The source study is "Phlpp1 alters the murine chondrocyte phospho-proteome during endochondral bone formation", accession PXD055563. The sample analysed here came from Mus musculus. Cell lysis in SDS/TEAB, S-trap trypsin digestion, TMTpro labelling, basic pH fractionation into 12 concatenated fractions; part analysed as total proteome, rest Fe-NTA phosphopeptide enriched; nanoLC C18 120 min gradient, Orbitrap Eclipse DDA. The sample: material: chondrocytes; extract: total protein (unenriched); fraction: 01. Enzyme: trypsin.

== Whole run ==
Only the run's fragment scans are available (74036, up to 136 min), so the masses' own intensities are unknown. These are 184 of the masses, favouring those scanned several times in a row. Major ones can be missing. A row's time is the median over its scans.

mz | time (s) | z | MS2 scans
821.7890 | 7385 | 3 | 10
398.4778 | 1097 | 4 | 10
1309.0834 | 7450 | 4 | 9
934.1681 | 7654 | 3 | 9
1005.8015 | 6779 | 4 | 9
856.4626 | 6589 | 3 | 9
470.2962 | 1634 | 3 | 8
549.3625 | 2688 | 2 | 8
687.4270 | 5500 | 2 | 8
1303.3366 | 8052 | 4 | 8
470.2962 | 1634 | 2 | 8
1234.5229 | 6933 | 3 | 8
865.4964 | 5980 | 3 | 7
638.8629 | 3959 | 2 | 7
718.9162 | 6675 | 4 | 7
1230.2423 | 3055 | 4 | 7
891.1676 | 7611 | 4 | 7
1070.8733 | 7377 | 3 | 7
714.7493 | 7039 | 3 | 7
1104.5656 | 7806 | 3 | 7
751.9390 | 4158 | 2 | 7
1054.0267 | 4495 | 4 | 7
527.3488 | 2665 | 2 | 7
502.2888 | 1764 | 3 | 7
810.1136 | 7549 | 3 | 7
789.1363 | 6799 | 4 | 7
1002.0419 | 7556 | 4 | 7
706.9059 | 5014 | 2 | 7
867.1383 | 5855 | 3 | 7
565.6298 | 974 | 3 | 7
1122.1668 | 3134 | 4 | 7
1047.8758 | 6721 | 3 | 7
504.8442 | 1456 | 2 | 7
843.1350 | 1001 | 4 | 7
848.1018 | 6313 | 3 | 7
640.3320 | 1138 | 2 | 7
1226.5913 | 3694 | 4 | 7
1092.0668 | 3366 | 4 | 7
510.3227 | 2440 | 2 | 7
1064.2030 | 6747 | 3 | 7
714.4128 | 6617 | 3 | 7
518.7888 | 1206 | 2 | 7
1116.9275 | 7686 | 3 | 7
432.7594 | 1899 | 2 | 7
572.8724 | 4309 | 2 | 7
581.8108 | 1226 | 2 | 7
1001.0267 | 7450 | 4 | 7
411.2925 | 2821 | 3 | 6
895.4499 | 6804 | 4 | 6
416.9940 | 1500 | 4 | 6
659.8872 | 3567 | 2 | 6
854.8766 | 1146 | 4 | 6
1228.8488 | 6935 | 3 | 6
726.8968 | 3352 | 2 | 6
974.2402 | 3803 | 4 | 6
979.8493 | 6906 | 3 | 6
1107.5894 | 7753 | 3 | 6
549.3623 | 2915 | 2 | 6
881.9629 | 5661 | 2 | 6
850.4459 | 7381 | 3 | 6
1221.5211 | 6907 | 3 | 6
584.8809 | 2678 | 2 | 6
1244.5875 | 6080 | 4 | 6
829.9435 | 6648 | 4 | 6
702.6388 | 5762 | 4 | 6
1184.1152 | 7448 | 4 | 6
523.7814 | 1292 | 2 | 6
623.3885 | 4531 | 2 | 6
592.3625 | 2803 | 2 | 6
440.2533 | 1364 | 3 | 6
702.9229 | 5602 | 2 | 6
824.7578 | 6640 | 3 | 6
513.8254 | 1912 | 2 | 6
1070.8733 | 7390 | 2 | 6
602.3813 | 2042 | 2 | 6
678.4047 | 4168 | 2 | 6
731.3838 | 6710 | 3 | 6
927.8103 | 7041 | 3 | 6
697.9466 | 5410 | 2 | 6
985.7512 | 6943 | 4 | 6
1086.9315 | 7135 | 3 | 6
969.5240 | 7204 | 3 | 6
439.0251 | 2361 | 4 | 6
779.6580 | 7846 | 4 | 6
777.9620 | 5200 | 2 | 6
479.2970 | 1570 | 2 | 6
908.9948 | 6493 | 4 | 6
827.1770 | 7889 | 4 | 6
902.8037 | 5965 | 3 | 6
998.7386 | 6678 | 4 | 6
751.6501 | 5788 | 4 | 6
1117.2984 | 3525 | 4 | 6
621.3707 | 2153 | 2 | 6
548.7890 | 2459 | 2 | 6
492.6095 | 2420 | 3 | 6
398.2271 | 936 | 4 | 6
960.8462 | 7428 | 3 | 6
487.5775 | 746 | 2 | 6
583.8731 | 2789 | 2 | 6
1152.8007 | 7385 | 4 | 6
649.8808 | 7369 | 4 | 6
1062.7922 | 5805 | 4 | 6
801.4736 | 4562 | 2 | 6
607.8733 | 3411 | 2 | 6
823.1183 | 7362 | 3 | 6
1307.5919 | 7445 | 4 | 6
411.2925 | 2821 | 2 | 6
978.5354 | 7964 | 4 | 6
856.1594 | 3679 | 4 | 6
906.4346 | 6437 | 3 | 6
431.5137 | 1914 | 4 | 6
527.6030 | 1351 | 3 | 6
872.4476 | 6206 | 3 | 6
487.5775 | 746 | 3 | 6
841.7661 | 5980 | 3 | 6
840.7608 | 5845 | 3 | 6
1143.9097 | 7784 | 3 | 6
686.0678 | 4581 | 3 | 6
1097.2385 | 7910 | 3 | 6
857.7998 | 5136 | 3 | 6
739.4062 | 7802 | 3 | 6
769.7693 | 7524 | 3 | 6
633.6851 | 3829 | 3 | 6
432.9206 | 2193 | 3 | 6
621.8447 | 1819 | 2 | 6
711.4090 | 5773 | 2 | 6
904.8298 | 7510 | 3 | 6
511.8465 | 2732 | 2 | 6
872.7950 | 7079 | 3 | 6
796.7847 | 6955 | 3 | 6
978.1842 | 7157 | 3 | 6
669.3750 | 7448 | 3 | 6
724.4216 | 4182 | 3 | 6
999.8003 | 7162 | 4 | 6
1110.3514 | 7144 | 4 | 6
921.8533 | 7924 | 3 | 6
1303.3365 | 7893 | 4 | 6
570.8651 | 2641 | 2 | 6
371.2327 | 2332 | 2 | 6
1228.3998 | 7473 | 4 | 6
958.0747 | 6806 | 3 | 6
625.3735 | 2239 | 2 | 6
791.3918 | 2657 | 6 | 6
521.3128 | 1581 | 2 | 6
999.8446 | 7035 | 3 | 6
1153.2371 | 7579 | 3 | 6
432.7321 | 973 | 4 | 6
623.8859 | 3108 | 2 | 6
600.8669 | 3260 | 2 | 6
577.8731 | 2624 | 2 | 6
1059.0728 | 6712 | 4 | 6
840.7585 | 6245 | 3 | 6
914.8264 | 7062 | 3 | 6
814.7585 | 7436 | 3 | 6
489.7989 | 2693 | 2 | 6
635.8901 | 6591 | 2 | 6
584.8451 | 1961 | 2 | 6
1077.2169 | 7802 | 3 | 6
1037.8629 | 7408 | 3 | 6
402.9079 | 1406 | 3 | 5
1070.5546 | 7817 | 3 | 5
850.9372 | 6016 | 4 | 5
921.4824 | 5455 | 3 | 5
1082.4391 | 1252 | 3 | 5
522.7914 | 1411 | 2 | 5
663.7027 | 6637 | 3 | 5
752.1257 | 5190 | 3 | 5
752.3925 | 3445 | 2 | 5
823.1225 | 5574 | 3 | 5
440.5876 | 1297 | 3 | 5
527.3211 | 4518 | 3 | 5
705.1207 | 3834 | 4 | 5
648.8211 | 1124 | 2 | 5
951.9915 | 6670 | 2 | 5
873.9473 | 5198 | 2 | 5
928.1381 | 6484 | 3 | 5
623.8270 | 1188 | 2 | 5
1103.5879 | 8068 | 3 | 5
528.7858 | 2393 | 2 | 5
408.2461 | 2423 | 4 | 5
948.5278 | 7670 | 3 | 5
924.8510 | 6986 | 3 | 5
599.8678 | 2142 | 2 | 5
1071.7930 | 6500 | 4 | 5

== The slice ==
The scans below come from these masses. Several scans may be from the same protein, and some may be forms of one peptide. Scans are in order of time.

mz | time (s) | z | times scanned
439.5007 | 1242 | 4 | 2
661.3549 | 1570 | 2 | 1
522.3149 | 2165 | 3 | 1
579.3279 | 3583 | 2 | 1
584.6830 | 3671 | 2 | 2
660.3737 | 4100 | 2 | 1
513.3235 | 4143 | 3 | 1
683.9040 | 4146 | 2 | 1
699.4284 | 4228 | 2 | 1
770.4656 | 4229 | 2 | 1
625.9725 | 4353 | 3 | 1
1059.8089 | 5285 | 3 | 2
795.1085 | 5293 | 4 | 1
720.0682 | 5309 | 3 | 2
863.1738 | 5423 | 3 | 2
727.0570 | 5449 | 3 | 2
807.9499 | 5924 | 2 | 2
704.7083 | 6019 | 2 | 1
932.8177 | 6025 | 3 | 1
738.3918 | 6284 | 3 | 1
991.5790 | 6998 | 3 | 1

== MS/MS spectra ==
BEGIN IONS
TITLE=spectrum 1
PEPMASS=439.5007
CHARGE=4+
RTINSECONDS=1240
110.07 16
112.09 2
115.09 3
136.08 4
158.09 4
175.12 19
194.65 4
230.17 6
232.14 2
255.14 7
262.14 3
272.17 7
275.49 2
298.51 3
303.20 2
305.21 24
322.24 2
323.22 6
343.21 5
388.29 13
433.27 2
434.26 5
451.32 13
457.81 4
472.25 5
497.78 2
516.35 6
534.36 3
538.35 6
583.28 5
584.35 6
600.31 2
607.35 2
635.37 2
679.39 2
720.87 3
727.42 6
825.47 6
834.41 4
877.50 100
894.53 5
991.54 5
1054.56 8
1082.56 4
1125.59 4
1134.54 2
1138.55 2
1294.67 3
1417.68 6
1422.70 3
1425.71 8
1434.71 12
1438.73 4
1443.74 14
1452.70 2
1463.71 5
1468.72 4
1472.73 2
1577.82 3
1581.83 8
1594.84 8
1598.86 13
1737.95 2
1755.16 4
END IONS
Interpretation: (+304.21)-RYHEEK(+304.21)ER
Probability: 90%
Protein: Splicing factor 3A subunit 3 (Sf3a3, Q9D554)
Explained peaks: [(110.07, "immonium H"), (112.09, "immonium R-NH3"), (136.08, "immonium Y"), (158.09, "y1-NH3"), (175.12, "y1"), (305.21, "cleaved tag"), (497.78, "y5^2"), (607.35, "b2-NH3"), (1294.67, "y7")]
Probably mixed in: (+304.21)-EHRPPC(+57.02)AQEAPR [z=4] - y2 272.17, y3 343.21, y4 472.25, y5 600.31, b3 727.42

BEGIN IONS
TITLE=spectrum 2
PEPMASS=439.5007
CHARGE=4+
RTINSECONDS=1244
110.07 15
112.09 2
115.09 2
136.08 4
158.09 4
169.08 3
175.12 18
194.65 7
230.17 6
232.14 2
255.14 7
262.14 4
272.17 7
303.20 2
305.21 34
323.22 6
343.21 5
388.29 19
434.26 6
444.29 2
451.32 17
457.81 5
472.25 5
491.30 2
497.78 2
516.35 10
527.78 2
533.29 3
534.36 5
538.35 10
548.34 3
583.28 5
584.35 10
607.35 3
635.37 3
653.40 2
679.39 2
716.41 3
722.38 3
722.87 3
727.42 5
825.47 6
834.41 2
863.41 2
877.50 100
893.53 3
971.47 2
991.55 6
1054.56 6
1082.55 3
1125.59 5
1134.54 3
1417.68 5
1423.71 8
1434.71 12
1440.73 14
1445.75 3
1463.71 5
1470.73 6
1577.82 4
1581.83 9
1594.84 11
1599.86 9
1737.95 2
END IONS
Interpretation: (+304.21)-RYHEEK(+304.21)ER
Probability: 90%
Protein: Splicing factor 3A subunit 3 (Sf3a3, Q9D554)
Explained peaks: [(110.07, "immonium H"), (112.09, "immonium R-NH3"), (136.08, "immonium Y"), (158.09, "y1-NH3"), (175.12, "y1"), (305.21, "cleaved tag"), (497.78, "y5^2"), (607.35, "b2-NH3")]

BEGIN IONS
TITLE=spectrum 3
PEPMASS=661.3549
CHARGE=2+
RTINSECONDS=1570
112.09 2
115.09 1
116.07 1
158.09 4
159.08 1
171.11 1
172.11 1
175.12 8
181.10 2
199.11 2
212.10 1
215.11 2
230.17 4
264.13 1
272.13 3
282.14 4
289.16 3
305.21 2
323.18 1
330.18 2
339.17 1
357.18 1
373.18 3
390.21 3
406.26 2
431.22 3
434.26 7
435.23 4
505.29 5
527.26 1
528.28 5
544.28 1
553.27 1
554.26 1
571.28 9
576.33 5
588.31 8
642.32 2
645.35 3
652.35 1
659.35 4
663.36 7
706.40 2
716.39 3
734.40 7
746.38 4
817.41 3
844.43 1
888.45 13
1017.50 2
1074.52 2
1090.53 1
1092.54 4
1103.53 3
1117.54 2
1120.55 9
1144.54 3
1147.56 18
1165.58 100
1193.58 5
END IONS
Interpretation: (+304.21)-EAASAPTTGGR
Probability: 99%
Protein: UPF0690 protein C1orf52 homolog (Q9CWU4)
Explained peaks: [(112.09, "immonium R-NH3"), (158.09, "y1-NH3"), (175.12, "y1"), (215.11, "y2-NH3"), (272.13, "y3-NH3"), (289.16, "y3"), (305.21, "cleaved tag"), (330.18, "y7^2"), (357.18, "internal SAPT"), (373.18, "y4-NH3"), (390.21, "y4"), (406.26, "a1"), (434.26, "b1"), (505.29, "b2"), (571.28, "y6-NH3"), (576.33, "b3"), (588.31, "y6"), (642.32, "y7-NH3"), (645.35, "b4-H2O"), (652.35, "parent-H2O^2"), (659.35, "y7"), (663.36, "b4"), (706.40, "a5"), (716.39, "b5-H2O"), (734.40, "b5"), (746.38, "y8"), (817.41, "y9"), (888.45, "y10")]

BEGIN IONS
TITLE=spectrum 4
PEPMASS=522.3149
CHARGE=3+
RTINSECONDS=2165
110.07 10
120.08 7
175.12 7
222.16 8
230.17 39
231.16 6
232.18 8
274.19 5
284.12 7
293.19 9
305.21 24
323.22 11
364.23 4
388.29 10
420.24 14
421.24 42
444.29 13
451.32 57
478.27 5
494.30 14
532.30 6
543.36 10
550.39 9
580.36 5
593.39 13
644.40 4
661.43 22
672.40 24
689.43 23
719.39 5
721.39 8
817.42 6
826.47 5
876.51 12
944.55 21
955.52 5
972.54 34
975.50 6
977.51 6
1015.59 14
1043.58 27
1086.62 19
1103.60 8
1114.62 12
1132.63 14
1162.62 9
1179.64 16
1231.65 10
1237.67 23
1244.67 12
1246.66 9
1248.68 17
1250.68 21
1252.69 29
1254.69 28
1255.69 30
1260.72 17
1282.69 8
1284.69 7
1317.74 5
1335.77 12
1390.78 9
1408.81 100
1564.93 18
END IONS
Interpretation: (+304.21)-RVEPGEAAK(+304.21)
Probability: 99%
Protein: UPF0690 protein C1orf52 homolog (Q9CWU4)
Explained peaks: [(231.16, "b1^2"), (284.12, "internal EPG"), (305.21, "cleaved tag"), (451.32, "y1"), (478.27, "b6-NH3^2"), (543.36, "b2-NH3"), (593.39, "y3"), (661.43, "a3"), (672.40, "b3-NH3"), (689.43, "b3"), (826.47, "b5-NH3"), (876.51, "y6"), (944.55, "a6"), (955.52, "b6-NH3"), (972.54, "b6"), (1015.59, "a7"), (1043.58, "b7"), (1086.62, "a8"), (1114.62, "b8"), (1564.93, "parent")]

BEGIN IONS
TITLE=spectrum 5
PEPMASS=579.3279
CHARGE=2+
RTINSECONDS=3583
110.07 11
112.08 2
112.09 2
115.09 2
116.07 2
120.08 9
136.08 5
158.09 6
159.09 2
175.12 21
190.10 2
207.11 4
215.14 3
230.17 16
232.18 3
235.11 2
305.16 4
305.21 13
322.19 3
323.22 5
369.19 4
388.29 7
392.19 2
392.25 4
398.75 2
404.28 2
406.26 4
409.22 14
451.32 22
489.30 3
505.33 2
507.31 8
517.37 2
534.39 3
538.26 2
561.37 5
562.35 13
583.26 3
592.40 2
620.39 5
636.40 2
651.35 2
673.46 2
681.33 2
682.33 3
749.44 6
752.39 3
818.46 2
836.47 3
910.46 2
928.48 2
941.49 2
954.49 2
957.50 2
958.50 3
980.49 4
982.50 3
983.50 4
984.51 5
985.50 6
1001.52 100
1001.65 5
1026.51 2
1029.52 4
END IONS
Interpretation: (+304.21)-TTLESFR
Probability: 85%
Not ruled out: (+304.21)-TTIESFR 15%
The I/L forms fit the peaks equally well.
Protein: Palmitoyltransferase ZDHHC20 (Zdhhc20, Q5Y5T1) (or a close relative)
Explained peaks (first sequence): [(112.09, "immonium R-NH3"), (120.08, "immonium F"), (158.09, "y1-NH3"), (175.12, "y1"), (305.16, "y2-NH3"), (305.21, "cleaved tag"), (322.19, "y2"), (392.19, "y3-NH3"), (406.26, "b1"), (409.22, "y3"), (489.30, "b2-H2O"), (507.31, "b2"), (538.26, "y4"), (592.40, "a3"), (620.39, "b3"), (651.35, "y5"), (749.44, "b4"), (752.39, "y6"), (818.46, "b5-H2O"), (836.47, "b5")]

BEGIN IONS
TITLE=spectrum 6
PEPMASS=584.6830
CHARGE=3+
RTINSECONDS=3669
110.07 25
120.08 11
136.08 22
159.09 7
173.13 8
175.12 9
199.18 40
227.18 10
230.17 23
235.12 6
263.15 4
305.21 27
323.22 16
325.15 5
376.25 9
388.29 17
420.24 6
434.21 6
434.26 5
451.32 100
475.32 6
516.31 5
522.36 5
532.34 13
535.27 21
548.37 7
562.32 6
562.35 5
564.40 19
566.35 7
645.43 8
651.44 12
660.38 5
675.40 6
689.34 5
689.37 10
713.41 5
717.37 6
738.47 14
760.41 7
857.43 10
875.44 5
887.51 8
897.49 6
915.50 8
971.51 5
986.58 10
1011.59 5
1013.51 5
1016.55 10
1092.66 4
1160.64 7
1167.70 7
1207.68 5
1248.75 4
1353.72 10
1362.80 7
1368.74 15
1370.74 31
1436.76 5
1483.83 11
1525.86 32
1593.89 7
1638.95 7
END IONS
Interpretation: LLYNRPGTVSSLK(+304.21)
Probability: 99%
Protein: Protein DEK (Dek, Q7TNV0)
Explained peaks: [(136.08, "immonium Y"), (199.18, "a2"), (227.18, "b2"), (305.21, "cleaved tag"), (434.21, "internal YNR"), (451.32, "y1"), (564.40, "y2"), (651.44, "y3"), (660.38, "b5"), (738.47, "y4"), (887.51, "a8"), (897.49, "b8-H2O"), (915.50, "b8"), (1092.66, "y8"), (1248.75, "y9"), (1362.80, "y10"), (1525.86, "y11"), (1638.95, "y12")]

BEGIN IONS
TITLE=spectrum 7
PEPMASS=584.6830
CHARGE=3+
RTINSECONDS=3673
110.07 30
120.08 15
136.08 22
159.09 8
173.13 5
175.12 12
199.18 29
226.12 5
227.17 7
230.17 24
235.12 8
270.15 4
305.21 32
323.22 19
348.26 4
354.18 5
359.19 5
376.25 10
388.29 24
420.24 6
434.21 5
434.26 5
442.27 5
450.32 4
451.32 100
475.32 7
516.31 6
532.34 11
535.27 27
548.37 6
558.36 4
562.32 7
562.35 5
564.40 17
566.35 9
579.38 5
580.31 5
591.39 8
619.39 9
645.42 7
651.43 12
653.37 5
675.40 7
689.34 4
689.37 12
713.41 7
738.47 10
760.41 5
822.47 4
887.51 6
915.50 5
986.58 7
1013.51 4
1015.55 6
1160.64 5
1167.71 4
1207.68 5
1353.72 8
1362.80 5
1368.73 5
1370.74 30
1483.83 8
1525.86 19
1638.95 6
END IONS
The same precursor as scan 6 and at about the same time. Recurring here: scan 6's b8, y1, y2, y3, y4, y10, y11 and y12.
Interpretation: LLYNRPGTVSSLK(+304.21)
Probability: 99%
Protein: Protein DEK (Dek, Q7TNV0)
Explained peaks: [(136.08, "immonium Y"), (199.18, "a2"), (227.17, "b2"), (305.21, "cleaved tag"), (434.21, "internal YNR"), (451.32, "y1"), (564.40, "y2"), (651.43, "y3"), (738.47, "y4"), (887.51, "a8"), (915.50, "b8"), (1362.80, "y10"), (1525.86, "y11"), (1638.95, "y12")]

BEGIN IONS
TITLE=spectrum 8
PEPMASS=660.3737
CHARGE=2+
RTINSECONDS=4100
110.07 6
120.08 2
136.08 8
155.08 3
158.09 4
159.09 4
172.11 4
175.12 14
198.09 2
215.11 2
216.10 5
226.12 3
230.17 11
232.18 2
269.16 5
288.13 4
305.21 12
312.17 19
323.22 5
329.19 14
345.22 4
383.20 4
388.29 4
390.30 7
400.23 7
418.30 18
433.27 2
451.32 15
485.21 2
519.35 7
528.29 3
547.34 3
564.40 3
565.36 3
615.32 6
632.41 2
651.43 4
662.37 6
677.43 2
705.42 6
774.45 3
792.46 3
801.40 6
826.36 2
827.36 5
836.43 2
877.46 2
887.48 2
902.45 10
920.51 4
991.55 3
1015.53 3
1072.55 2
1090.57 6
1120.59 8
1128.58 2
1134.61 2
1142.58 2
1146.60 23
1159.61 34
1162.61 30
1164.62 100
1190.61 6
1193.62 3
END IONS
Interpretation: (+304.21)-LTWSQAPGR
Probability: 99%
Protein: Collagen alpha-1(XII) chain (Col12a1, Q60847)
Explained peaks: [(158.09, "y1-NH3"), (159.09, "immonium W"), (175.12, "y1"), (215.11, "y2-NH3"), (226.12, "internal APG"), (305.21, "cleaved tag"), (312.17, "y3-NH3"), (329.19, "y3"), (383.20, "y4-NH3"), (390.30, "a1"), (400.23, "y4"), (418.30, "b1"), (519.35, "b2"), (528.29, "y5"), (615.32, "y6"), (677.43, "a3"), (705.42, "b3"), (774.45, "b4-H2O"), (792.46, "b4"), (801.40, "y7"), (902.45, "y8"), (920.51, "b5"), (991.55, "b6")]

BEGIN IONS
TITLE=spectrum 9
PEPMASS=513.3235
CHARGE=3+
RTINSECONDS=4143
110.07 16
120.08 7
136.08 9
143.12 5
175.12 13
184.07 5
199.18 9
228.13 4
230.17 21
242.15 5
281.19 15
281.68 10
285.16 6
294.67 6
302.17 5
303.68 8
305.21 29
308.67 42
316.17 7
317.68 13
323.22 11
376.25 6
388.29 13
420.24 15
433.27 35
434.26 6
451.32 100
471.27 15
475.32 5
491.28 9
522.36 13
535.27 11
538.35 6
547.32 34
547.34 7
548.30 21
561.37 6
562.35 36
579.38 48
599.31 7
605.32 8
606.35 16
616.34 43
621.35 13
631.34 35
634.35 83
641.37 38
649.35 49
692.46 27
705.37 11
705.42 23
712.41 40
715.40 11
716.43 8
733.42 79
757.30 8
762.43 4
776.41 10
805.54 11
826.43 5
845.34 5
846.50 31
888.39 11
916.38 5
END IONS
Interpretation: (+304.21)-QNSVLLQK(+304.21)
Probability: 99%
Protein: Collagen alpha-1(XII) chain (Col12a1, Q60847)
Explained peaks: [(242.15, "internal LQ"), (281.68, "y2-NH3^2"), (305.21, "cleaved tag"), (433.27, "b1"), (451.32, "y1"), (547.32, "b2"), (561.37, "y2-H2O"), (562.35, "y2-NH3"), (579.38, "y2"), (606.35, "a3"), (616.34, "b3-H2O"), (634.35, "b3"), (692.46, "y3"), (705.42, "a4"), (715.40, "b4-H2O"), (733.42, "b4"), (805.54, "y4"), (846.50, "b5")]

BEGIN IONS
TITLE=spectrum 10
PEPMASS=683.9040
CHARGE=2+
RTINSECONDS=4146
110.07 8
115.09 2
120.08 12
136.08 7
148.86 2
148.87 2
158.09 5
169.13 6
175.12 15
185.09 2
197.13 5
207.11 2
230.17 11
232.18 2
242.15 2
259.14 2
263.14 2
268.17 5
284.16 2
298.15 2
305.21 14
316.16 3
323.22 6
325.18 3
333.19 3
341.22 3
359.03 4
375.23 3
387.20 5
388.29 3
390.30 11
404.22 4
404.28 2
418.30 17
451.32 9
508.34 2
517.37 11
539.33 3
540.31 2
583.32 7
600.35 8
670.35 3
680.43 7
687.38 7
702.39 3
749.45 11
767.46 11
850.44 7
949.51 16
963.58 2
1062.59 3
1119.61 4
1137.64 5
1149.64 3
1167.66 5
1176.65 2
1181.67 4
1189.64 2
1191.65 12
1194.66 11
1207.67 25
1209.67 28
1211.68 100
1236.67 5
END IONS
Interpretation: (+304.21)-IVYSPVAGTR
Probability: 99%
Protein: Collagen alpha-1(XII) chain (Col12a1, Q60847)
Explained peaks: [(136.08, "immonium Y"), (158.09, "y1-NH3"), (175.12, "y1"), (259.14, "y2-NH3"), (268.17, "internal PVA"), (284.16, "internal SPV"), (305.21, "cleaved tag"), (316.16, "y3-NH3"), (325.18, "internal PVAG"), (333.19, "y3"), (387.20, "y4-NH3"), (390.30, "a1"), (404.22, "y4"), (418.30, "b1"), (517.37, "b2"), (583.32, "y6-NH3"), (600.35, "y6"), (670.35, "y7-NH3"), (680.43, "b3"), (687.38, "y7"), (749.45, "b4-H2O"), (767.46, "b4"), (850.44, "y8"), (949.51, "y9"), (963.58, "b6")]

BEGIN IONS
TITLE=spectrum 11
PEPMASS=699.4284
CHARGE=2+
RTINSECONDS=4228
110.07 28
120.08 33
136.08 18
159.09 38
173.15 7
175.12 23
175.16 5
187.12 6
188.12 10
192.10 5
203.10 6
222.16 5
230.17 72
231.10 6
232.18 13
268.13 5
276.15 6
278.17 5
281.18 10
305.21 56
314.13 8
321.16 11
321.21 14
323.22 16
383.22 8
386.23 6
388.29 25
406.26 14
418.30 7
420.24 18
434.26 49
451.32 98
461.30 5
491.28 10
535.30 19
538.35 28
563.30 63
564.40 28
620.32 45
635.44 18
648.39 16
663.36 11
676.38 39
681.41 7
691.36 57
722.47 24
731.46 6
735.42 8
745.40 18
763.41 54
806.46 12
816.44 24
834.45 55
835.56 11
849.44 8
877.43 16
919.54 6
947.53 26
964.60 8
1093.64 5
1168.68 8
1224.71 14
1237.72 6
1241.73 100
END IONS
Interpretation: (+304.21)-EEISALK(+304.21)
Probability: 70%
Explained peaks: [(305.21, "cleaved tag"), (406.26, "a1"), (434.26, "b1"), (451.32, "y1"), (535.30, "a2"), (563.30, "b2"), (564.40, "y2"), (635.44, "y3"), (648.39, "a3"), (676.38, "b3"), (722.47, "y4"), (735.42, "a4"), (745.40, "b4-H2O"), (763.41, "b4"), (806.46, "a5"), (816.44, "b5-H2O"), (834.45, "b5"), (835.56, "y5"), (919.54, "a6"), (947.53, "b6"), (964.60, "y6")]

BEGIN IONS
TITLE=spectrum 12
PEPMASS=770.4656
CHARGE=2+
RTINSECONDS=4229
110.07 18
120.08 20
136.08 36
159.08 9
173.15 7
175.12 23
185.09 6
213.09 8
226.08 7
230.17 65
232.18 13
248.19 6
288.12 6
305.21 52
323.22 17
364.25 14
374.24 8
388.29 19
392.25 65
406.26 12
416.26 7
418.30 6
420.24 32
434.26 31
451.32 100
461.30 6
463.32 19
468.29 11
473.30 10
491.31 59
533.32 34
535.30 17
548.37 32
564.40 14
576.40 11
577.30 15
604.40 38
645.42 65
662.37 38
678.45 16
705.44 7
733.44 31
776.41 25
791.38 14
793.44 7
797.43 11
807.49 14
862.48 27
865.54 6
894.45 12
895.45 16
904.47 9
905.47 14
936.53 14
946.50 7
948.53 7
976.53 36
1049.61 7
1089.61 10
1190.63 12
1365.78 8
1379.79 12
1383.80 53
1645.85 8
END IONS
Interpretation: (+304.21)-SVIEENIK(+304.21)
Probability: 99%
Protein: Acetyl-CoA carboxylase 1 (Acaca, Q5SWU9)
Explained peaks: [(305.21, "cleaved tag"), (364.25, "a1"), (392.25, "b1"), (451.32, "y1"), (463.32, "a2"), (473.30, "b2-H2O"), (491.31, "b2"), (564.40, "y2"), (576.40, "a3"), (604.40, "b3"), (678.45, "y3"), (705.44, "a4"), (733.44, "b4"), (807.49, "y4"), (862.48, "b5"), (936.53, "y5"), (948.53, "a6"), (976.53, "b6"), (1049.61, "y6"), (1089.61, "b7")]

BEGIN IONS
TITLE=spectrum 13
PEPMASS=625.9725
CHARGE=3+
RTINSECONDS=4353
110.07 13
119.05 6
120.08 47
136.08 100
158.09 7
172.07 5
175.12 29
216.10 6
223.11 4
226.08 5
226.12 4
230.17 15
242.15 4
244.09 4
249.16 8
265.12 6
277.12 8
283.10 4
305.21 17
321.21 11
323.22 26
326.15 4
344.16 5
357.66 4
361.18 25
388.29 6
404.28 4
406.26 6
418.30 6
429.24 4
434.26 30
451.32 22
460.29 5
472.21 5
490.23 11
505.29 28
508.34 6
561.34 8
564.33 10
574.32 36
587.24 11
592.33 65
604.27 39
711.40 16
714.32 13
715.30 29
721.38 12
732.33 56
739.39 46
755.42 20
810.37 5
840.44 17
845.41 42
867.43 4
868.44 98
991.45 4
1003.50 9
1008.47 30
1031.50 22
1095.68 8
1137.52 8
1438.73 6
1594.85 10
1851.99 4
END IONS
Interpretation: (+304.21)-EASFEYLQNEGER
Probability: 99%
Protein: Acetyl-CoA carboxylase 1 (Acaca, Q5SWU9) (or a close relative)
Explained peaks: [(120.08, "immonium F"), (136.08, "immonium Y"), (158.09, "y1-NH3"), (175.12, "y1"), (216.10, "internal NE-CO"), (226.08, "internal NE-H2O"), (242.15, "internal LQ"), (244.09, "internal NE"), (277.12, "internal FE"), (305.21, "cleaved tag"), (344.16, "y3-NH3"), (357.66, "y6-H2O^2"), (361.18, "y3"), (406.26, "a1"), (434.26, "b1"), (472.21, "y4-H2O"), (490.23, "y4"), (505.29, "b2"), (564.33, "a3"), (574.32, "b3-H2O"), (587.24, "y5-NH3"), (592.33, "b3"), (604.27, "y5"), (711.40, "a4"), (714.32, "y6-H2O"), (715.30, "y6-NH3"), (721.38, "b4-H2O"), (732.33, "y6"), (739.39, "b4"), (840.44, "a5"), (845.41, "y7"), (868.44, "b5"), (991.45, "y8-NH3"), (1003.50, "a6"), (1008.47, "y8"), (1031.50, "b6"), (1137.52, "y9")]

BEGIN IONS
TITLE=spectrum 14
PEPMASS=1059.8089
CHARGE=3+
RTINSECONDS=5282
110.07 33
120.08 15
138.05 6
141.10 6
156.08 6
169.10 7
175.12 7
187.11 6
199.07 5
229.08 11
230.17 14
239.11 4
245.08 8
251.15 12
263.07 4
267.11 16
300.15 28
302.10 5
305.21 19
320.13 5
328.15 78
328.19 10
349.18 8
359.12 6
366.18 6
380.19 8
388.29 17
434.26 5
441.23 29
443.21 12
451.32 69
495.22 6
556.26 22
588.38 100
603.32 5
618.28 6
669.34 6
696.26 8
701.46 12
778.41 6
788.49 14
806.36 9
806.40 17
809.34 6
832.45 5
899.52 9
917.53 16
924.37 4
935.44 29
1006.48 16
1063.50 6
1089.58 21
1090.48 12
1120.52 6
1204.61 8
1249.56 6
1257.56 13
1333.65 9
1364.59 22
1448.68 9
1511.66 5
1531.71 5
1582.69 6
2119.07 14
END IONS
Interpretation: (+42.01)-ADVLDLHEAGGEDFAM(+15.99)DEDGDESIHK(+304.21)
Probability: 99%
Protein: RNA-binding protein 8A (Rbm8a, Q9CWZ3)
Explained peaks: [(110.07, "immonium H"), (120.08, "immonium F"), (229.08, "b2"), (239.11, "internal HE-CO"), (245.08, "internal ED"), (251.15, "internal LH"), (263.07, "internal M(+15.99)D"), (267.11, "internal HE"), (300.15, "a3"), (302.10, "internal GED"), (305.21, "cleaved tag"), (328.15, "b3"), (328.19, "internal DVL"), (359.12, "internal GGED"), (366.18, "internal DLH"), (380.19, "internal LHE"), (441.23, "b4"), (443.21, "internal DVLD"), (451.32, "y1"), (495.22, "internal DLHE"), (556.26, "b5"), (588.38, "y2"), (669.34, "b6"), (701.46, "y3"), (778.41, "a7"), (788.49, "y4"), (806.40, "b7"), (899.52, "y5-H2O"), (917.53, "y5"), (935.44, "b8"), (1006.48, "b9"), (1063.50, "b10"), (1089.58, "y7"), (1120.52, "b11"), (1204.61, "y8"), (1249.56, "b12"), (1333.65, "y9"), (1364.59, "b13"), (1448.68, "y10"), (1511.66, "b14"), (1531.71, "y11-CH4SO"), (1582.69, "b15")]

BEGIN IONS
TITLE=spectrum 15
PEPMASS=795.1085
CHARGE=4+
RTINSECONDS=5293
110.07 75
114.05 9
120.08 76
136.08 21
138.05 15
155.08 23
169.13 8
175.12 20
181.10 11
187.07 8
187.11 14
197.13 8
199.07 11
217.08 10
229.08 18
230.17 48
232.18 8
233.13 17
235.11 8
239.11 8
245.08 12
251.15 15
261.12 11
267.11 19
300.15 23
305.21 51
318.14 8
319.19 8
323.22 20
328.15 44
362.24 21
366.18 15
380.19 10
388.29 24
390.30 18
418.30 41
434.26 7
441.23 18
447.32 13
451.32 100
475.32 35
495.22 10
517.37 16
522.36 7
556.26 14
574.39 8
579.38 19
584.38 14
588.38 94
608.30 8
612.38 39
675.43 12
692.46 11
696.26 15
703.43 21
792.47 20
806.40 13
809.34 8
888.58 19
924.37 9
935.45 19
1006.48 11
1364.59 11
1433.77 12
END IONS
The same neutral mass as scan 14, at another charge and at about the same time. The peaks in common include that scan's b4, b5, b7, b8, b9, b13, y1 and y2.
Interpretation: (+42.01)-ADVLDLHEAGGEDFAM(+15.99)DEDGDESIHK(+304.21)
Probability: 90%
Protein: RNA-binding protein 8A (Rbm8a, Q9CWZ3)
Explained peaks: [(110.07, "immonium H"), (114.05, "b1"), (120.08, "immonium F"), (229.08, "b2"), (300.15, "a3"), (305.21, "cleaved tag"), (328.15, "b3"), (366.18, "internal DLH"), (380.19, "internal LHE"), (441.23, "b4"), (451.32, "y1"), (495.22, "internal DLHE"), (556.26, "b5"), (588.38, "y2"), (806.40, "b7"), (935.45, "b8"), (1006.48, "b9"), (1364.59, "b13")]

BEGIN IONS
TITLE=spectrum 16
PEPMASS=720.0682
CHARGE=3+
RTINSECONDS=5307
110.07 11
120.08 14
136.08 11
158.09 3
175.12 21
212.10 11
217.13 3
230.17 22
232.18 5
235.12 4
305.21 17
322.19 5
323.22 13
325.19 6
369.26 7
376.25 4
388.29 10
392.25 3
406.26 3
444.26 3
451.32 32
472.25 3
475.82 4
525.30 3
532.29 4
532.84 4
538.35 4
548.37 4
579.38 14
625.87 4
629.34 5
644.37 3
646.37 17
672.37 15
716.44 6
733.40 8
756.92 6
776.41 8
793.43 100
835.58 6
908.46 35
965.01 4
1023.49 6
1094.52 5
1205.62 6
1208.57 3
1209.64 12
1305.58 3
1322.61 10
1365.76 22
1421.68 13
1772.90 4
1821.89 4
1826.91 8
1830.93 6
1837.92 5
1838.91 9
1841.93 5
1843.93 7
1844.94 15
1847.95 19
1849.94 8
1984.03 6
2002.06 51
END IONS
Interpretation: (+304.21)-K(+304.21)VNNADDFPNLFR
Probability: 99%
Protein: Acetyl-CoA carboxylase 1 (Acaca, Q5SWU9)
Explained peaks: [(120.08, "immonium F"), (158.09, "y1-NH3"), (175.12, "y1"), (212.10, "internal PN"), (305.21, "cleaved tag"), (322.19, "y2"), (325.19, "internal PNL"), (369.26, "b1^2"), (472.25, "internal FPNL"), (475.82, "b3^2"), (532.29, "y4-NH3"), (532.84, "b4^2"), (625.87, "b6^2"), (629.34, "y5-NH3"), (646.37, "y5"), (756.92, "b8^2"), (776.41, "y6-NH3"), (793.43, "y6"), (908.46, "y7"), (1023.49, "y8"), (1094.52, "y9"), (1208.57, "y10"), (1305.58, "y11-NH3"), (1322.61, "y11"), (1365.76, "b7"), (1421.68, "y12")]

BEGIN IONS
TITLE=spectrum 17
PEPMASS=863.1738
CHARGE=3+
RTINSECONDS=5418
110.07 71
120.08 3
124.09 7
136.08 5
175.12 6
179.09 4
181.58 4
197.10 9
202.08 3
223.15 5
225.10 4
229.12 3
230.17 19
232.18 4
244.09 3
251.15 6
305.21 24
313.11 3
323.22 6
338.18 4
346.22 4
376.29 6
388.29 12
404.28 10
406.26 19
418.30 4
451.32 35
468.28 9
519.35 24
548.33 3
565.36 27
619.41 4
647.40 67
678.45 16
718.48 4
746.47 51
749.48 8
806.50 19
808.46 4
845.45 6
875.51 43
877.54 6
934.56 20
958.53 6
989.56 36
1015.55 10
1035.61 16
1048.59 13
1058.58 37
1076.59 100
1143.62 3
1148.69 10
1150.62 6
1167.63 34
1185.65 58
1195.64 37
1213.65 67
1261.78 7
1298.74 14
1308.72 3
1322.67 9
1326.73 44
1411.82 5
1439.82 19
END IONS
Interpretation: (+304.21)-TIQVENSHLILTGAGALNK(+304.21)
Probability: 99%
Protein: Acetyl-CoA carboxylase 1 (Acaca, Q5SWU9)
Explained peaks: [(110.07, "immonium H"), (197.10, "internal SH-CO"), (202.08, "internal NS"), (223.15, "internal HL-CO"), (225.10, "internal SH"), (229.12, "internal VE"), (244.09, "internal EN"), (251.15, "internal HL"), (305.21, "cleaved tag"), (338.18, "internal SHL"), (406.26, "b1"), (451.32, "y1"), (519.35, "b2"), (548.33, "y2-NH3"), (565.36, "y2"), (619.41, "a3"), (647.40, "b3"), (678.45, "y3"), (718.48, "a4"), (746.47, "b4"), (749.48, "y4"), (806.50, "y5"), (875.51, "b5"), (877.54, "y6"), (934.56, "y7"), (989.56, "b6"), (1035.61, "y8"), (1048.59, "a7"), (1058.58, "b7-H2O"), (1076.59, "b7"), (1148.69, "y9"), (1185.65, "a8"), (1195.64, "b8-H2O"), (1213.65, "b8"), (1261.78, "y10"), (1298.74, "a9"), (1308.72, "b9-H2O"), (1326.73, "b9"), (1411.82, "a10"), (1439.82, "b10")]

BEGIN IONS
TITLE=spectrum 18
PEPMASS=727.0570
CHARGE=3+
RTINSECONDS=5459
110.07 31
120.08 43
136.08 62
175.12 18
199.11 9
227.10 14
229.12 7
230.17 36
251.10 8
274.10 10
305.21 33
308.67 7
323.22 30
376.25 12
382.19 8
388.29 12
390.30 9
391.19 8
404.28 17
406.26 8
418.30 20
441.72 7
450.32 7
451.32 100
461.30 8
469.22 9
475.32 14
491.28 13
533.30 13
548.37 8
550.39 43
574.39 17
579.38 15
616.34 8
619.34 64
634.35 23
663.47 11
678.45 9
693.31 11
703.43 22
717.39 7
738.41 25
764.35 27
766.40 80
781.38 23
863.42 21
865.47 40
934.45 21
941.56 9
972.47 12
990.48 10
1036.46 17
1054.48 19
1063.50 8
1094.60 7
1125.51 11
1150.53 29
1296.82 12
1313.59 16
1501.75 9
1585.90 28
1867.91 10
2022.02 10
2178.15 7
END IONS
Interpretation: (+304.21)-GGNTM(+15.99)TGDAIDYLVK(+304.21)
Probability: 99%
Protein: Collagen alpha-1(XII) chain (Col12a1, Q60847)
Explained peaks: [(136.08, "immonium Y"), (274.10, "internal TGD"), (305.21, "cleaved tag"), (451.32, "y1"), (533.30, "b3"), (550.39, "y2"), (616.34, "b4-H2O"), (634.35, "b4"), (663.47, "y3"), (717.39, "b5-CH4SO"), (764.35, "b5-NH3"), (781.38, "b5"), (941.56, "y5"), (990.48, "b8-CH4SO"), (1036.46, "b8-H2O"), (1054.48, "b8"), (1125.51, "b9")]

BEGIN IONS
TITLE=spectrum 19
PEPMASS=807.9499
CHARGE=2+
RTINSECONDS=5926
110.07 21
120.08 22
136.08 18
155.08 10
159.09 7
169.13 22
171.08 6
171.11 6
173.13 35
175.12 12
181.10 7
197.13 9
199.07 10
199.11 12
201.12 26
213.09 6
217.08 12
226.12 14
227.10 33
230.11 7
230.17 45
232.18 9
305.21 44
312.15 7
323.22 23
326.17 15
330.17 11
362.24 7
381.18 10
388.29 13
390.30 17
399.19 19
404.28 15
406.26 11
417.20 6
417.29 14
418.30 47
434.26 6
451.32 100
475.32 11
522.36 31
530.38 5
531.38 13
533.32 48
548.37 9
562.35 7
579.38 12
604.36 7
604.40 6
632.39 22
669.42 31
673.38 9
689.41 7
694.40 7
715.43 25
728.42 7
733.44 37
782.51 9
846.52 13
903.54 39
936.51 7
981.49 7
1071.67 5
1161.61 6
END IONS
Interpretation: SLESLDTSLFAK(+304.21)
Probability: 99%
Protein: Splicing factor 3A subunit 3 (Sf3a3, Q9D554)
Explained peaks: [(120.08, "immonium F"), (173.13, "a2"), (201.12, "b2"), (305.21, "cleaved tag"), (312.15, "b3-H2O"), (330.17, "b3"), (399.19, "b4-H2O"), (417.20, "b4"), (451.32, "y1"), (522.36, "y2"), (669.42, "y3"), (782.51, "y4")]

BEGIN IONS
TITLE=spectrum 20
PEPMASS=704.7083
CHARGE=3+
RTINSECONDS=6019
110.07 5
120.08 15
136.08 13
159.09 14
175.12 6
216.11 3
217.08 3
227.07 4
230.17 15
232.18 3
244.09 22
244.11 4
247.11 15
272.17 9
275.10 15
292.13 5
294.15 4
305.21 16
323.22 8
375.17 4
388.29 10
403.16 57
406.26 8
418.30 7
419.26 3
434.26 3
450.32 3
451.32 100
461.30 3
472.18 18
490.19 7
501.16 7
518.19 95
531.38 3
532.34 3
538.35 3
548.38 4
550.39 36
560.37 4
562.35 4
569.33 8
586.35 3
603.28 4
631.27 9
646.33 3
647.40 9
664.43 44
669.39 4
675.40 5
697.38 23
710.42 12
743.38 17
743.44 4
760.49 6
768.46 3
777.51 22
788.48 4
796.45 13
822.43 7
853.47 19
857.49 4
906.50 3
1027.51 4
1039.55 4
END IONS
Interpretation: (+304.21)-TYQVGWDTFC(+57.02)VK(+304.21)
Probability: 99%
Protein: Collagen alpha-1(XII) chain (Col12a1, Q60847)
Explained peaks: [(120.08, "immonium F"), (136.08, "immonium Y"), (159.09, "immonium W"), (305.21, "cleaved tag"), (403.16, "internal WDT"), (406.26, "b1"), (451.32, "y1"), (550.39, "y2"), (569.33, "b2"), (669.39, "a3"), (697.38, "b3"), (710.42, "y3"), (768.46, "a4"), (796.45, "b4"), (853.47, "b5"), (857.49, "y4"), (1039.55, "b6")]

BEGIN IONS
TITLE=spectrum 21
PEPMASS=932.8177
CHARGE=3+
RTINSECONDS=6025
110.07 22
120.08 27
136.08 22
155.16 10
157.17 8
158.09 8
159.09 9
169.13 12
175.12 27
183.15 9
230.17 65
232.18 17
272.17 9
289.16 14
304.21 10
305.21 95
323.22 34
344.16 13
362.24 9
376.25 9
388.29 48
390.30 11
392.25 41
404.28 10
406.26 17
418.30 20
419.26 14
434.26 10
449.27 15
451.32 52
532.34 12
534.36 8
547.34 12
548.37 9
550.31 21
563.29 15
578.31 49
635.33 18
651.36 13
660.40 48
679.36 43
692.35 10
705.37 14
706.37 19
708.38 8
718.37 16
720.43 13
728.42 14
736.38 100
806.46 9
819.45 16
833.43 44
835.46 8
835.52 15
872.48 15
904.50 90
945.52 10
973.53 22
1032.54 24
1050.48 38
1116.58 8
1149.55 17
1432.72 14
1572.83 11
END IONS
Interpretation: (+304.21)-NLQPDTPYTITVVPVYTEGDGGR
Probability: 90%
Protein: Collagen alpha-1(XII) chain (Col12a1, Q60847)
Explained peaks: [(136.08, "immonium Y"), (158.09, "y1-NH3"), (175.12, "y1"), (289.16, "y3"), (305.21, "cleaved tag"), (419.26, "b1"), (532.34, "b2"), (660.40, "b3"), (872.48, "b5"), (973.53, "b6"), (1050.48, "y10"), (1149.55, "y11")]

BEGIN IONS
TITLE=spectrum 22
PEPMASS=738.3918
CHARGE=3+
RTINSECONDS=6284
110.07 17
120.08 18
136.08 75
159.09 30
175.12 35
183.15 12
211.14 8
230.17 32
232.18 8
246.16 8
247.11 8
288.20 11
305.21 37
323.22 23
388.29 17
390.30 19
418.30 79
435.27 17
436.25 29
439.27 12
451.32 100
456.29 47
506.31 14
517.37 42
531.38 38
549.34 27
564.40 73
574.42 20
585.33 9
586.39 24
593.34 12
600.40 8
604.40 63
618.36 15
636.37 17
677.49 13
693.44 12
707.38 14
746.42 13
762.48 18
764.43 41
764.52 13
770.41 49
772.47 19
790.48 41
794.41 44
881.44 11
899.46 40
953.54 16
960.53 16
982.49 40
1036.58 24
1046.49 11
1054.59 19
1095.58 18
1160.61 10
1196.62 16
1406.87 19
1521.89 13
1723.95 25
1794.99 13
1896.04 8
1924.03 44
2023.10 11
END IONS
Interpretation: (+304.21)-LVSWYTLM(+15.99)EGQEPIAR
Probability: 99%
Protein: Ubiquitin carboxyl-terminal hydrolase 15 (Usp15, Q8R5H1)
Explained peaks: [(136.08, "immonium Y"), (159.09, "immonium W"), (175.12, "y1"), (183.15, "internal PI-CO"), (211.14, "internal PI"), (246.16, "y2"), (305.21, "cleaved tag"), (390.30, "a1"), (418.30, "b1"), (439.27, "y4-NH3"), (456.29, "y4"), (517.37, "b2"), (585.33, "y5"), (586.39, "b3-H2O"), (604.40, "b3"), (762.48, "a4"), (770.41, "y7"), (772.47, "b4-H2O"), (790.48, "b4"), (881.44, "y8-H2O"), (899.46, "y8"), (953.54, "b5"), (982.49, "y9-CH4SO"), (1036.58, "b6-H2O"), (1046.49, "y9"), (1054.59, "b6"), (1095.58, "y10-CH4SO"), (1196.62, "y11-CH4SO")]

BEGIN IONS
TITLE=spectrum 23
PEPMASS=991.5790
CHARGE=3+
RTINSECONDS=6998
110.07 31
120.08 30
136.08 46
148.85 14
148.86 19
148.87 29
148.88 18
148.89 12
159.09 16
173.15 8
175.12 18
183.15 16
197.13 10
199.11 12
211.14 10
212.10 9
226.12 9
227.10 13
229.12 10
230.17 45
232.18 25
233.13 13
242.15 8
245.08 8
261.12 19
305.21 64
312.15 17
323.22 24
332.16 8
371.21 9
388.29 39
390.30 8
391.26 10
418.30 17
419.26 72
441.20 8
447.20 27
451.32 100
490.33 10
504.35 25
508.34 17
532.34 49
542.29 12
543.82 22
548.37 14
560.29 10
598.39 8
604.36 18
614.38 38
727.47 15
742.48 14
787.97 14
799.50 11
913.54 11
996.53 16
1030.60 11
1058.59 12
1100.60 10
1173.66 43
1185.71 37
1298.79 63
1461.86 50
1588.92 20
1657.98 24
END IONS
Interpretation: (+304.21)-NLPLGWDGK(+304.21)PIPYWLYK(+304.21)
Probability: 99%
Protein: Splicing factor 3A subunit 3 (Sf3a3, Q9D554)
Explained peaks: [(136.08, "immonium Y"), (159.09, "immonium W"), (305.21, "cleaved tag"), (391.26, "a1"), (419.26, "b1"), (447.20, "internal PYW"), (451.32, "y1"), (504.35, "a2"), (532.34, "b2"), (560.29, "internal IPYW"), (614.38, "y2"), (727.47, "y3"), (742.48, "b4"), (799.50, "b5"), (913.54, "y4"), (1030.60, "b13^2"), (1100.60, "b7"), (1173.66, "y6")]

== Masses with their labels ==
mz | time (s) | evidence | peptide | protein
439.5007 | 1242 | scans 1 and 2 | (+304.21)-RYHEEK(+304.21)ER | Sf3a3
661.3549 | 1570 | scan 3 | (+304.21)-EAASAPTTGGR | UPF0690 protein C1orf52 homolog (Q9CWU4)
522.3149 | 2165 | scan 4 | (+304.21)-RVEPGEAAK(+304.21) | UPF0690 protein C1orf52 homolog (Q9CWU4)
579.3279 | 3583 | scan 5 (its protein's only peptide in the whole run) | (+304.21)-TTLESFR | Zdhhc20 (or a close relative) (rests on one peptide)
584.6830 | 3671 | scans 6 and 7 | LLYNRPGTVSSLK(+304.21) | Dek
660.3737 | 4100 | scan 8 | (+304.21)-LTWSQAPGR | Col12a1
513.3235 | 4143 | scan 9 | (+304.21)-QNSVLLQK(+304.21) | Col12a1
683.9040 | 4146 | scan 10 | (+304.21)-IVYSPVAGTR | Col12a1
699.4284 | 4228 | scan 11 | (+304.21)-EEISALK(+304.21) (uncertain) | -
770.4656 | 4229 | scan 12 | (+304.21)-SVIEENIK(+304.21) | Acaca
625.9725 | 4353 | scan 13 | (+304.21)-EASFEYLQNEGER | Acaca (or a close relative)
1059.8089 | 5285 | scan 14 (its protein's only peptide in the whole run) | (+42.01)-ADVLDLHEAGGEDFAM(+15.99)DEDGDESIHK(+304.21) | Rbm8a (rests on one peptide)
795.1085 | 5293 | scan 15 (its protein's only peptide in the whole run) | (+42.01)-ADVLDLHEAGGEDFAM(+15.99)DEDGDESIHK(+304.21) | Rbm8a (rests on one peptide)
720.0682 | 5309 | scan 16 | (+304.21)-K(+304.21)VNNADDFPNLFR | Acaca
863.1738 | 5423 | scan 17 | (+304.21)-TIQVENSHLILTGAGALNK(+304.21) | Acaca
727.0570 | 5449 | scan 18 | (+304.21)-GGNTM(+15.99)TGDAIDYLVK(+304.21) | Col12a1
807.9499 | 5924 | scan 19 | SLESLDTSLFAK(+304.21) | Sf3a3
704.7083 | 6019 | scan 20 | (+304.21)-TYQVGWDTFC(+57.02)VK(+304.21) | Col12a1
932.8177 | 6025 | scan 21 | (+304.21)-NLQPDTPYTITVVPVYTEGDGGR | Col12a1
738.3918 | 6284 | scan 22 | (+304.21)-LVSWYTLM(+15.99)EGQEPIAR | Usp15
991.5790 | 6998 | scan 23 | (+304.21)-NLPLGWDGK(+304.21)PIPYWLYK(+304.21) | Sf3a3

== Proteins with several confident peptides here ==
- Scans 1, 2, 19 and 23: 3 peptides of Splicing factor 3A subunit 3 (Sf3a3, Q9D554). These scans cover residues 10-17, 292-303 and 382-398 of its 501 residues.
- Scans 3 and 4: 2 peptides of UPF0690 protein C1orf52 homolog (Q9CWU4). These scans cover residues 36-46 and 169-177 of its 180 residues.
- Scans 8, 9, 10, 18, 20 and 21: 6 peptides of Collagen alpha-1(XII) chain (Col12a1, Q60847). These scans cover residues 214-228, 741-749, 1807-1814, 1904-1926, 1968-1977 and 2214-2225 of its 3120 residues.
- Scans 12, 13, 16 and 17: 4 peptides of Acetyl-CoA carboxylase 1 (Acaca, Q5SWU9). These scans cover residues 322-334, 1435-1447, 1837-1855 and 2285-2292 of its 2345 residues. 1 of the peptides could also come from a close relative.